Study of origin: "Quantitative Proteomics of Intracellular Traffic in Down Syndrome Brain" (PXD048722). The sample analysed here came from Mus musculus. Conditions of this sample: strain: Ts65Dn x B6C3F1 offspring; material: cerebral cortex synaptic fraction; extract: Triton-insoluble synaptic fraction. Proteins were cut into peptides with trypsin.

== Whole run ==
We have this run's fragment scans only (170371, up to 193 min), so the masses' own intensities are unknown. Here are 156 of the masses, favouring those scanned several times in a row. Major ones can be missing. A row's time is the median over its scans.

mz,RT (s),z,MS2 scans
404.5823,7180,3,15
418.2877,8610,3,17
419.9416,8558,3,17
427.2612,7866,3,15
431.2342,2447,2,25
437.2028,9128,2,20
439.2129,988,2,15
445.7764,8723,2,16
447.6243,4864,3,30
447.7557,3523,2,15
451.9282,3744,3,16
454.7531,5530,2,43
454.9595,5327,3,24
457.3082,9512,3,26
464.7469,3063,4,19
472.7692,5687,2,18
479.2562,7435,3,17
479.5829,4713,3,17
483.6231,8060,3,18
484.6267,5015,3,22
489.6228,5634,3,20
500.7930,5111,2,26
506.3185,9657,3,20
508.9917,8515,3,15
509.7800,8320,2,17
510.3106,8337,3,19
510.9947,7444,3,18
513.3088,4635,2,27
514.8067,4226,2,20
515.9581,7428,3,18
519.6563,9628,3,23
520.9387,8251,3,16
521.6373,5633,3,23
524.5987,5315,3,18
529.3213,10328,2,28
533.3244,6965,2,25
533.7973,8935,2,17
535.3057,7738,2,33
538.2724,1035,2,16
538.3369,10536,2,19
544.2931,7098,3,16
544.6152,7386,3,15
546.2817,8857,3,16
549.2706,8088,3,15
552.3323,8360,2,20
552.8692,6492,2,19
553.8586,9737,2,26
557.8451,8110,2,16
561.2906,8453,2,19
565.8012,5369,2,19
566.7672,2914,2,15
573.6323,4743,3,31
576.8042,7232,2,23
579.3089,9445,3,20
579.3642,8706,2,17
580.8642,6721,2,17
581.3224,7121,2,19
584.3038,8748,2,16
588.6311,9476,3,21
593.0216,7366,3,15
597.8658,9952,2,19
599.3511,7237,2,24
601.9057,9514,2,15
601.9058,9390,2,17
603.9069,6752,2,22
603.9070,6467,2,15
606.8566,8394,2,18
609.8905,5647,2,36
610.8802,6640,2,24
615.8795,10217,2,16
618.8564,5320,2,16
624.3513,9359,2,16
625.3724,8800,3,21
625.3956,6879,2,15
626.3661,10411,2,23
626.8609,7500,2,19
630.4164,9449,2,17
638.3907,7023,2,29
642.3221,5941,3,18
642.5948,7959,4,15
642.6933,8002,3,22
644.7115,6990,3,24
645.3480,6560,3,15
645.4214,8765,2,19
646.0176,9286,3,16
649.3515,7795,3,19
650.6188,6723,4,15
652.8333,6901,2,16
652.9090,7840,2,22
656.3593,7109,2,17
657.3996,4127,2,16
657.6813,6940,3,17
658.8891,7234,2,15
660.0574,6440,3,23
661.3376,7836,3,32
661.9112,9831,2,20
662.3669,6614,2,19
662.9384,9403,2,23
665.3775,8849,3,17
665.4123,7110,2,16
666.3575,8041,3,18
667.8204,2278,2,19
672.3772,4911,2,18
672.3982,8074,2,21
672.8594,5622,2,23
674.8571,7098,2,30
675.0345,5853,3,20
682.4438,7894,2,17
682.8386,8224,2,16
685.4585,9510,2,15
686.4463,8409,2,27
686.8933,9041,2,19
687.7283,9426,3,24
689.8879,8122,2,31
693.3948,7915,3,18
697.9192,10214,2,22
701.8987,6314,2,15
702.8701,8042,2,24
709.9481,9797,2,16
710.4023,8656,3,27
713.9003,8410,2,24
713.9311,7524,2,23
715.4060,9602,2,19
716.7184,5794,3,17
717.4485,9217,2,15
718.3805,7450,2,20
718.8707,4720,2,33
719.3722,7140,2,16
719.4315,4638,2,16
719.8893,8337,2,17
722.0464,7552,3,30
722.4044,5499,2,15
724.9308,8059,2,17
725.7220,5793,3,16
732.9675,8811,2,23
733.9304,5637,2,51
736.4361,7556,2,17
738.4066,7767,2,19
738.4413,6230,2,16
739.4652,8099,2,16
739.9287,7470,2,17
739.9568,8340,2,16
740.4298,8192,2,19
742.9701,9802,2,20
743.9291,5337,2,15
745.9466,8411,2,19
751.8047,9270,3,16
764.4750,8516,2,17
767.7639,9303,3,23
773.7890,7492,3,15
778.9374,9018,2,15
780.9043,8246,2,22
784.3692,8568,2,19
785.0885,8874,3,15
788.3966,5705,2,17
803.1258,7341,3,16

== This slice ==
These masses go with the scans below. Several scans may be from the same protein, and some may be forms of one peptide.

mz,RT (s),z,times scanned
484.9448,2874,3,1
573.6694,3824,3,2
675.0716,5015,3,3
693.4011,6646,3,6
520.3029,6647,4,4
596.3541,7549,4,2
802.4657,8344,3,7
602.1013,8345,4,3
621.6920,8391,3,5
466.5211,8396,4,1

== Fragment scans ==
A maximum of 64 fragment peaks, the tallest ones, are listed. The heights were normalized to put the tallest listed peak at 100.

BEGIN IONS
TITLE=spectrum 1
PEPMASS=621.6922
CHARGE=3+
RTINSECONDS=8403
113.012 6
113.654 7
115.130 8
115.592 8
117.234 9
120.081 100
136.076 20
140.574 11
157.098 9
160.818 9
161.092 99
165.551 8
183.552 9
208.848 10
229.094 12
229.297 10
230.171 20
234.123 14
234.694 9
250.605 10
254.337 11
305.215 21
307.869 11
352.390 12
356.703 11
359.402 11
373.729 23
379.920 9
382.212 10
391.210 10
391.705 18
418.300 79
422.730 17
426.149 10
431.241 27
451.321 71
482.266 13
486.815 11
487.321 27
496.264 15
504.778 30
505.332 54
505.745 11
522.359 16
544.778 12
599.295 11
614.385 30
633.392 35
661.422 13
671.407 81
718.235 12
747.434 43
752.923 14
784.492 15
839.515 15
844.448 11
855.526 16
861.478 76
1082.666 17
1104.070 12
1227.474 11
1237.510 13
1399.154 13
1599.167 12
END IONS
Fragment annotation: 451.321 = y1, 614.385 = y2, 671.407 = y3, 784.492 = y4, 855.526 = y5, 418.300 = b1, 505.332 = b2, 633.392 = b3, 747.434 = b4, 861.478 = b5, 487.321 = b2-H2O, 844.448 = b5-NH3, 229.094 = internal NN, 120.081 = imm(F), 136.076 = imm(Y), 305.215 = tag ion
Putative peptide: [TMTpro]-LSQNNFALGYK[TMTpro]
Probability: 99%
From: Non-selective voltage-gated ion channel VDAC3 (Vdac3, Q60931)

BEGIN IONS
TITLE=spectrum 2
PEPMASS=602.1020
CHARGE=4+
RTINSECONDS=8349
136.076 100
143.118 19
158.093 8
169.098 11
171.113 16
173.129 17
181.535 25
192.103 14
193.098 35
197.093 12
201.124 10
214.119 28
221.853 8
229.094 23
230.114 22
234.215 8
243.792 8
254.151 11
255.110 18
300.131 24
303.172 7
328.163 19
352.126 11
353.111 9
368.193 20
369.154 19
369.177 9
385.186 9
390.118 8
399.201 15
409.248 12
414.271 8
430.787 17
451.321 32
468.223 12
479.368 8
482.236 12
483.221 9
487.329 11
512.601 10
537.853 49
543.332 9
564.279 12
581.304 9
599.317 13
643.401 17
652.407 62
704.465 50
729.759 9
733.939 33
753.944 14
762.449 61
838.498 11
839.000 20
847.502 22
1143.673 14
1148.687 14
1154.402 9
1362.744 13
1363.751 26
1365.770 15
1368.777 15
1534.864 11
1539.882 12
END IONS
Fragment annotation: 451.321 = y1, 704.465 = y4, 430.787 = y5 2+, 487.329 = y6 2+, 537.853 = y7 2+, 652.407 = y9 2+, 733.939 = y10 2+, 762.449 = y11 2+, 847.502 = y13 2+, 214.119 = b2, 328.163 = b3, 399.201 = b4, 599.317 = b6, 643.401 = y9-H2O 2+, 838.498 = y13-H2O 2+, 197.093 = b2-NH3, 468.223 = b5-H2O, 581.304 = b6-H2O, 143.118 = internal IG-CO, 171.113 = internal IG, 173.129 = internal SL-CO, 201.124 = internal SL, 229.094 = internal NN, 230.114 = internal TQ, 254.151 = internal PGV, 300.131 = internal NNA, 136.076 = imm(Y), 839.000 = y13-H2O 2+ isotope
Putative peptide: VNNASLIGLGYTQTLRPGVK[TMTpro]
Probability: 99%
From: Non-selective voltage-gated ion channel VDAC3 (Vdac3, Q60931)

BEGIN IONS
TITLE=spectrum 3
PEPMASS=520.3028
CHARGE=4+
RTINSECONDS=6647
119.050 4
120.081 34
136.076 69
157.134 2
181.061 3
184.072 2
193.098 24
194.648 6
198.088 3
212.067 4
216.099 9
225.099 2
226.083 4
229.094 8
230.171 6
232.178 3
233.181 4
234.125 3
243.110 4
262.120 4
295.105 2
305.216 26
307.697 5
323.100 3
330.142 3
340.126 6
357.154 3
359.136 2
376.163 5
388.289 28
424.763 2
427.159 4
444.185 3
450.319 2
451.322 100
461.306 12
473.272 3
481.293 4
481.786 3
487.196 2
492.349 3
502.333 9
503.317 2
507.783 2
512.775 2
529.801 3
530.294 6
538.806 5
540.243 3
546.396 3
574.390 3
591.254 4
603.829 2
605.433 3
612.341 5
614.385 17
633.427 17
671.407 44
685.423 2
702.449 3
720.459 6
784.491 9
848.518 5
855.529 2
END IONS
Relative to scan 1, the neutral mass is about 215.13 Da heavier. The peaks in common include scan 1's y1, y2, y3, y4 and y5. Moved by the same mass: that scan's b1 to 633.427 (b3 here), b2 to 720.459 (b4 here), b3 to 848.518 (b5 here).
Fragment annotation: 451.322 = y1, 614.385 = y2, 307.697 = y2 2+, 671.407 = y3, 784.491 = y4, 855.529 = y5, 633.427 = b3, 720.459 = b4, 848.518 = b5, 424.763 = b5 2+, 481.786 = b6 2+, 538.806 = b7 2+, 612.341 = b8 2+, 502.333 = b2-H2O, 503.317 = b2-NH3, 702.449 = b4-H2O, 473.272 = b6-NH3 2+, 529.801 = b7-H2O 2+, 530.294 = b7-NH3 2+, 603.829 = b8-NH3 2+, 492.349 = a2, 605.433 = a3, 198.088 = internal SQ-H2O, 216.099 = internal SQ, 229.094 = internal NN, 234.125 = internal NF-CO, 243.110 = internal QN, 262.120 = internal NF, 330.142 = internal SQN, 357.154 = internal QNN, 376.163 = internal NNF, 444.185 = internal SQNN, 546.396 = internal K[TMTpro]L, 120.081 = imm(F), 136.076 = imm(Y), 305.216 = tag ion
Putative peptide: SK[TMTpro]LSQNNFALGYK[TMTpro]
Probability: 99%
From: Non-selective voltage-gated ion channel VDAC3 (Vdac3, Q60931)

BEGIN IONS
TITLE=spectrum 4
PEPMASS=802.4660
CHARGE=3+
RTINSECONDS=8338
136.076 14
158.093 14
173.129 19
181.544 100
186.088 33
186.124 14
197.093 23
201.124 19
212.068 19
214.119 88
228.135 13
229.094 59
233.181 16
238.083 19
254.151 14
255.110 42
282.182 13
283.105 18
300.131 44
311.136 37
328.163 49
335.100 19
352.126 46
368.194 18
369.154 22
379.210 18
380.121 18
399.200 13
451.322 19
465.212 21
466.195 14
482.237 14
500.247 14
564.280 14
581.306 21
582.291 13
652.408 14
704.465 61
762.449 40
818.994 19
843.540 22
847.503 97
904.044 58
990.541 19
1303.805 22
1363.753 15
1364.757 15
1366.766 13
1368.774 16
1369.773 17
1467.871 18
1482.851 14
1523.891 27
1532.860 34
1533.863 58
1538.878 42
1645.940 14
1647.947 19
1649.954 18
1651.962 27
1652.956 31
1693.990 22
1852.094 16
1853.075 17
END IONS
The same neutral mass as scan 2, in a different charge state and at about the same time. Shared peaks include that scan's b2, b3, b4, y1, y4, y9 2+, y11 2+ and y13 2+.
Fragment annotation: 451.322 = y1, 704.465 = y4, 1303.805 = y9, 652.408 = y9 2+, 1523.891 = y11, 762.449 = y11 2+, 818.994 = y12 2+, 1693.990 = y13, 847.503 = y13 2+, 904.044 = y14 2+, 214.119 = b2, 328.163 = b3, 399.200 = b4, 843.540 = y5-NH3, 197.093 = b2-NH3, 311.136 = b3-NH3, 581.306 = b6-H2O, 582.291 = b6-NH3, 186.124 = a2, 228.135 = internal GLG, 254.151 = internal PGV, 300.131 = internal NNA, 136.076 = imm(Y)
Putative peptide: VNNASLIGLGYTQTLRPGVK[TMTpro]
Probability: 99%
From: Non-selective voltage-gated ion channel VDAC3 (Vdac3, Q60931)

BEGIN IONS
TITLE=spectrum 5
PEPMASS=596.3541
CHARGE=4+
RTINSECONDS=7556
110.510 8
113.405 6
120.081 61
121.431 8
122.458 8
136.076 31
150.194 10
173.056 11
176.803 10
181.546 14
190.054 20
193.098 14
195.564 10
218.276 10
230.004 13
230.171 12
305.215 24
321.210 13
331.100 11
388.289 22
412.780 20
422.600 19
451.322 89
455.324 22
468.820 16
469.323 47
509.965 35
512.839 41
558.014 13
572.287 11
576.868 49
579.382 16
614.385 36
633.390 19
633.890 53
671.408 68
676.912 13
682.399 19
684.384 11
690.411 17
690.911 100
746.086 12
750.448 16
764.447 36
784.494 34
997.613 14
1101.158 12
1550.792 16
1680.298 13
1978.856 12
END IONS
Against scan 3, the neutral mass is about 304.21 Da heavier. Recurring here: that scan's y1, y2, y3 and y4. Shifted by that mass, divided by the ion's charge: scan 3's b5 2+ to 576.868, b6 2+ to 633.890, b7 2+ to 690.911, b8 2+ to 764.447.
Fragment annotation: 451.322 = y1, 614.385 = y2, 671.408 = y3, 784.494 = y4, 412.780 = b2 2+, 469.323 = b3 2+, 512.839 = b4 2+, 576.868 = b5 2+, 633.890 = b6 2+, 690.911 = b7 2+, 764.447 = b8 2+, 682.399 = b7-NH3 2+, 120.081 = imm(F), 136.076 = imm(Y), 305.215 = tag ion
Putative peptide: [TMTpro]-SK[TMTpro]LSQNNFALGYK[TMTpro]
Probability: 99%
From: Non-selective voltage-gated ion channel VDAC3 (Vdac3, Q60931)

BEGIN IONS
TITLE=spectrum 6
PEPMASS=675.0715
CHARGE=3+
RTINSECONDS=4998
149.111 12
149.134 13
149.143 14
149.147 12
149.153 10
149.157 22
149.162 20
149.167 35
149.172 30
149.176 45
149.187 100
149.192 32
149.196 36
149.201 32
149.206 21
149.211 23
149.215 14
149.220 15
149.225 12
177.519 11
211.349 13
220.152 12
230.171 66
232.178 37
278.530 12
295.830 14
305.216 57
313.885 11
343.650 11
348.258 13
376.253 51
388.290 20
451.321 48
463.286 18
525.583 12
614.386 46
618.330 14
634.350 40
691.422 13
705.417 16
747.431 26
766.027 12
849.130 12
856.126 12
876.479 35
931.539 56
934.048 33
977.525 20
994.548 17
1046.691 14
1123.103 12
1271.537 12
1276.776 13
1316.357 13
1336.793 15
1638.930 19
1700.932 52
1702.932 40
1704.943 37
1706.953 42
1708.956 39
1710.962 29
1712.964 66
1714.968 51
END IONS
Fragment annotation: 451.321 = y1, 614.386 = y2, 1046.691 = y3, 1276.776 = y5, 376.253 = b1, 463.286 = b2, 634.350 = b4, 747.431 = b5, 876.479 = b6, 977.525 = b7, 705.417 = b8 2+, 348.258 = a1, 305.216 = tag ion
Putative peptide: [TMTpro]-ASGNLETK[TMTpro]YK[TMTpro]
Probability: 99%
From: Non-selective voltage-gated ion channel VDAC3 (Vdac3, Q60931)

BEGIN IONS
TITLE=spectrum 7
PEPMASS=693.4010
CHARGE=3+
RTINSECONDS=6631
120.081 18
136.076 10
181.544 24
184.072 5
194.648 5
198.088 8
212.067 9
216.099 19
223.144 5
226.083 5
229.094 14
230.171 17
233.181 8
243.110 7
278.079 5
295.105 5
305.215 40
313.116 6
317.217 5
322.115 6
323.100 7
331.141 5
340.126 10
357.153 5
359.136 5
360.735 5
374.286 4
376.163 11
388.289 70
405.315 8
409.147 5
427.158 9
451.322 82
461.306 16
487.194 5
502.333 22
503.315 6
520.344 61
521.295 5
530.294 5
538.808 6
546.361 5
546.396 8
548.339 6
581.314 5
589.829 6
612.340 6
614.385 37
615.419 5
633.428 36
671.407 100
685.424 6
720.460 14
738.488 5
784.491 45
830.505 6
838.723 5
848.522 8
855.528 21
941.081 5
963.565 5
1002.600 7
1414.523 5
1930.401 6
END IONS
Same neutral mass as scan 3, in a different charge state and at about the same time. Recurring here: that scan's b5, b7 2+, b8 2+, y1, y2, y3, y4 and y5.
Fragment annotation: 451.322 = y1, 614.385 = y2, 671.407 = y3, 784.491 = y4, 855.528 = y5, 1002.600 = y6, 520.344 = b2, 633.428 = b3, 317.217 = b3 2+, 720.460 = b4, 360.735 = b4 2+, 848.522 = b5, 538.808 = b7 2+, 612.340 = b8 2+, 502.333 = b2-H2O, 503.315 = b2-NH3, 615.419 = b3-H2O, 830.505 = b5-H2O, 530.294 = b7-NH3 2+, 198.088 = internal SQ-H2O, 216.099 = internal SQ, 229.094 = internal NN, 243.110 = internal QN, 357.153 = internal QNN, 376.163 = internal NNF, 546.396 = internal K[TMTpro]L, 120.081 = imm(F), 136.076 = imm(Y), 305.215 = tag ion
Putative peptide: SK[TMTpro]LSQNNFALGYK[TMTpro]
Probability: 99%
From: Non-selective voltage-gated ion channel VDAC3 (Vdac3, Q60931)

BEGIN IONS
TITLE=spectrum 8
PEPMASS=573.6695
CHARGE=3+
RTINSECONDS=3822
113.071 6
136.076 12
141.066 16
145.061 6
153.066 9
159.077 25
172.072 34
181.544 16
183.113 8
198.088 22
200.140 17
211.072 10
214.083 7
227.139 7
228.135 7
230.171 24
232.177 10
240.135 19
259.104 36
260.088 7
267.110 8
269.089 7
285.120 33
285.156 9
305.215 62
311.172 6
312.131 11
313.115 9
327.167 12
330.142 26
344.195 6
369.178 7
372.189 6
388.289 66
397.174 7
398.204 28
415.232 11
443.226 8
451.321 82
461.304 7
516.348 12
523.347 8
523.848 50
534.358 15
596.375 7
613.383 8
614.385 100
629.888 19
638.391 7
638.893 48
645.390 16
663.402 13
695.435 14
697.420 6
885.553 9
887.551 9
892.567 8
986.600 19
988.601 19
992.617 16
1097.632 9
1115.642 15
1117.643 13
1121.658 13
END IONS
Compared with scan 6, this peptide measures about 304.21 Da lighter. Shared peaks include that scan's y1 and y2. Shifted by that mass: that scan's b2 to 159.077, b4 to 330.142, b5 to 443.226.
Fragment annotation: 451.321 = y1, 614.385 = y2, 523.848 = y3 2+, 638.893 = y5 2+, 695.435 = y6 2+, 159.077 = b2, 330.142 = b4, 443.226 = b5, 596.375 = y2-H2O, 629.888 = y5-H2O 2+, 141.066 = b2-H2O, 198.088 = b3-H2O, 312.131 = b4-H2O, 313.115 = b4-NH3, 415.232 = a5, 259.104 = internal SGN, 285.156 = internal GNL, 372.189 = internal SGNL, 645.390 = internal ETK[TMTpro]-H2O, 663.402 = internal ETK[TMTpro], 697.420 = internal TK[TMTpro]Y, 136.076 = imm(Y), 305.215 = tag ion
Putative peptide: ASGNLETK[TMTpro]YK[TMTpro]
Probability: 99%
From: Non-selective voltage-gated ion channel VDAC3 (Vdac3, Q60931)

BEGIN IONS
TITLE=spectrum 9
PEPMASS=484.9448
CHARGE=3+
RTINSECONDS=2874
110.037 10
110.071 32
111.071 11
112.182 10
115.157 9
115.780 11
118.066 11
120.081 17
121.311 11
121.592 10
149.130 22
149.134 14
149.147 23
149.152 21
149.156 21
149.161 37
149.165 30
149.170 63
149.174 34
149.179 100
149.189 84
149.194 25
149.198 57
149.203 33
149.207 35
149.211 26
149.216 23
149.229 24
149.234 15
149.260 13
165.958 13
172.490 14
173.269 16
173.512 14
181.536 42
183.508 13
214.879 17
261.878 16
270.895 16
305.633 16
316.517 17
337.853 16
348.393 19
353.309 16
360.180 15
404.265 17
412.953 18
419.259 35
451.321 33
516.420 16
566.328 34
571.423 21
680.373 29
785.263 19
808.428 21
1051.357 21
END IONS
Fragment annotation: 451.321 = y1, 419.259 = b1, 566.328 = b2, 680.373 = b3, 808.428 = b5, 110.071 = imm(H), 120.081 = imm(F)
Putative peptide: [TMTpro]-NFNAGGHK[TMTpro]
Probability: 60%
Competing matches: another sequence or form, probability 40%
From: Non-selective voltage-gated ion channel VDAC3 (Vdac3, Q60931), if the peptide is right

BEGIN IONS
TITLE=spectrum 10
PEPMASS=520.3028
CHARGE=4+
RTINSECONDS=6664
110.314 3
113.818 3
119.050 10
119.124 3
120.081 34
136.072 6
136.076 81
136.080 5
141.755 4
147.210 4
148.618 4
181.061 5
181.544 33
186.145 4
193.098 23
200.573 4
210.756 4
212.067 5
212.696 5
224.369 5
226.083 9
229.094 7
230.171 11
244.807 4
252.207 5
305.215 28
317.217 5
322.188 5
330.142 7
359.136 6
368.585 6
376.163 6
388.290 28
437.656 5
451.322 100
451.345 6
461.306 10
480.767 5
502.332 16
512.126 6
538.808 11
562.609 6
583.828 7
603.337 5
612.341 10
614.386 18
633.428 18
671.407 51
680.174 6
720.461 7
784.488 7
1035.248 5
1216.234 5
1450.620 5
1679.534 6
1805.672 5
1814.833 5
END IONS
Same precursor as scan 3 and at about the same time. Recurring here: scan 3's b3, b4, b7 2+, b8 2+, y1, y2, y3 and y4.
Fragment annotation: 451.322 = y1, 614.386 = y2, 671.407 = y3, 784.488 = y4, 633.428 = b3, 317.217 = b3 2+, 720.461 = b4, 538.808 = b7 2+, 612.341 = b8 2+, 502.332 = b2-H2O, 603.337 = b8-H2O 2+, 229.094 = internal NN, 330.142 = internal SQN, 376.163 = internal NNF, 120.081 = imm(F), 136.076 = imm(Y), 305.215 = tag ion
Putative peptide: SK[TMTpro]LSQNNFALGYK[TMTpro]
Probability: 99%
From: Non-selective voltage-gated ion channel VDAC3 (Vdac3, Q60931)

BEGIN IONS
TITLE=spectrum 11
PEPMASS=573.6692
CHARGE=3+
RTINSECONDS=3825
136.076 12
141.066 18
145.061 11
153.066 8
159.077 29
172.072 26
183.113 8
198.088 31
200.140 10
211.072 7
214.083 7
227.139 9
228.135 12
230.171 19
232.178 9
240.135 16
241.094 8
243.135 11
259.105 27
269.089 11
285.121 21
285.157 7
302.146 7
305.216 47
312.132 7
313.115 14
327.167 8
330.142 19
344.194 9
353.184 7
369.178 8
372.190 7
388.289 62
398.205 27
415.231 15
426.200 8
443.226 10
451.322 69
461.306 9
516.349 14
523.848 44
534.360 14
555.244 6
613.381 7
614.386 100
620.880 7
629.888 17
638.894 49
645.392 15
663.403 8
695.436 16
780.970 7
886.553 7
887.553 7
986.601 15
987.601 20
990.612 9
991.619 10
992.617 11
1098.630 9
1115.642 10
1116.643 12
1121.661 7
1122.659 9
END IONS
Same precursor as scan 8 and at about the same time. The peaks in common include scan 8's b2, b4, b5, y1, y2, y3 2+, y5 2+ and y6 2+.
Fragment annotation: 451.322 = y1, 614.386 = y2, 523.848 = y3 2+, 638.894 = y5 2+, 695.436 = y6 2+, 780.970 = y8 2+, 159.077 = b2, 330.142 = b4, 443.226 = b5, 629.888 = y5-H2O 2+, 141.066 = b2-H2O, 198.088 = b3-H2O, 312.132 = b4-H2O, 313.115 = b4-NH3, 426.200 = b5-NH3, 555.244 = b6-NH3, 302.146 = a4, 415.231 = a5, 145.061 = internal SG, 172.072 = internal GN, 200.140 = internal NL-CO, 228.135 = internal NL, 241.094 = internal SGN-H2O, 243.135 = internal LE, 259.105 = internal SGN, 285.157 = internal GNL, 372.190 = internal SGNL, 516.349 = internal TK[TMTpro]-H2O, 534.360 = internal TK[TMTpro], 645.392 = internal ETK[TMTpro]-H2O, 663.403 = internal ETK[TMTpro], 136.076 = imm(Y), 305.216 = tag ion
Putative peptide: ASGNLETK[TMTpro]YK[TMTpro]
Probability: 99%
From: Non-selective voltage-gated ion channel VDAC3 (Vdac3, Q60931)

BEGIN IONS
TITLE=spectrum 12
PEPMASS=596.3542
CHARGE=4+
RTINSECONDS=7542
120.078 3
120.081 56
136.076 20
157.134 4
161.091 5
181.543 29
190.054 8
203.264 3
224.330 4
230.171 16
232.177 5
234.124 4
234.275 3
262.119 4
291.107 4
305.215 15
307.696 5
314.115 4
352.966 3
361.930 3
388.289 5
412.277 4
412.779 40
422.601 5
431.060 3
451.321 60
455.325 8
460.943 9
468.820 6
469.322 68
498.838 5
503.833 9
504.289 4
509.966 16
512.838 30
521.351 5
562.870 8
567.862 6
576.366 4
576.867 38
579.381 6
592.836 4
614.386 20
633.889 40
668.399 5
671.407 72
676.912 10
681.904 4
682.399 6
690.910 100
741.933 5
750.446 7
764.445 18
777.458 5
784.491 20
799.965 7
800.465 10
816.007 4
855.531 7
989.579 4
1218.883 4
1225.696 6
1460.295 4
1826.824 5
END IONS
The same precursor as scan 5 and at about the same time. Shared peaks include scan 5's b5 2+, b6 2+, b7 2+, b8 2+, y1, y2, y3 and y4.
Fragment annotation: 451.321 = y1, 614.386 = y2, 307.696 = y2 2+, 671.407 = y3, 784.491 = y4, 855.531 = y5, 412.779 = b2 2+, 469.322 = b3 2+, 512.838 = b4 2+, 576.867 = b5 2+, 633.889 = b6 2+, 690.910 = b7 2+, 764.445 = b8 2+, 799.965 = b9 2+, 503.833 = b4-H2O 2+, 567.862 = b5-H2O 2+, 681.904 = b7-H2O 2+, 682.399 = b7-NH3 2+, 234.124 = internal NF-CO, 262.119 = internal NF, 120.081 = imm(F), 136.076 = imm(Y), 305.215 = tag ion, 800.465 = b9 2+ isotope
Putative peptide: [TMTpro]-SK[TMTpro]LSQNNFALGYK[TMTpro]
Probability: 99%
From: Non-selective voltage-gated ion channel VDAC3 (Vdac3, Q60931)

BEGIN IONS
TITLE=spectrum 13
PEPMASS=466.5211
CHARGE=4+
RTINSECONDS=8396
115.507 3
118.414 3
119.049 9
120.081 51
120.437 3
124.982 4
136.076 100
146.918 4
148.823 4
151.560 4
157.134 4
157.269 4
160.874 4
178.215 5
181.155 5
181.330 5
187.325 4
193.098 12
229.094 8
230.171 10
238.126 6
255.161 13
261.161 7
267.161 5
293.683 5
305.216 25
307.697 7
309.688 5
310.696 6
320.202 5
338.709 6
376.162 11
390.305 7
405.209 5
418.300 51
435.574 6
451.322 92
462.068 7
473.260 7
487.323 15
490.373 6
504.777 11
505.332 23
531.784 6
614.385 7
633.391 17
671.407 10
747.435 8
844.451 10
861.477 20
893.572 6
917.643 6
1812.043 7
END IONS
Same neutral mass as scan 1, at another charge and at about the same time. Recurring here: scan 1's b1, b2, b3, b4, b5, y1, y2 and y3.
Fragment annotation: 451.322 = y1, 614.385 = y2, 307.697 = y2 2+, 671.407 = y3, 418.300 = b1, 505.332 = b2, 633.391 = b3, 747.435 = b4, 861.477 = b5, 487.323 = b2-H2O, 844.451 = b5-NH3, 390.305 = a1, 229.094 = internal NN, 376.162 = internal NNF, 120.081 = imm(F), 136.076 = imm(Y), 305.216 = tag ion
Putative peptide: [TMTpro]-LSQNNFALGYK[TMTpro]
Probability: 99%
From: Non-selective voltage-gated ion channel VDAC3 (Vdac3, Q60931)

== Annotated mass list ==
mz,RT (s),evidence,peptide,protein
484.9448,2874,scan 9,[TMTpro]-NFNAGGHK[TMTpro] (uncertain),"Vdac3, if the peptide is right"
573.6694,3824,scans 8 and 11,ASGNLETK[TMTpro]YK[TMTpro],Vdac3
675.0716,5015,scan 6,[TMTpro]-ASGNLETK[TMTpro]YK[TMTpro],Vdac3
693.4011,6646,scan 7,SK[TMTpro]LSQNNFALGYK[TMTpro],Vdac3
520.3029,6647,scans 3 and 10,SK[TMTpro]LSQNNFALGYK[TMTpro],Vdac3
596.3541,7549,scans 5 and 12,[TMTpro]-SK[TMTpro]LSQNNFALGYK[TMTpro],Vdac3
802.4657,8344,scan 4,VNNASLIGLGYTQTLRPGVK[TMTpro],Vdac3
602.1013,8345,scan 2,VNNASLIGLGYTQTLRPGVK[TMTpro],Vdac3
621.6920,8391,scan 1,[TMTpro]-LSQNNFALGYK[TMTpro],Vdac3
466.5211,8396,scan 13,[TMTpro]-LSQNNFALGYK[TMTpro],Vdac3

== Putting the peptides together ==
- Scans 1, 2, 3, 4, 5, 6, 7, 8, 10, 11, 12 and 13: 4 peptides of Non-selective voltage-gated ion channel VDAC3 (Vdac3, Q60931). These scans cover residues 54-63, 162-174 and 237-256 of its 283 residues. Scan 9 may belong here too.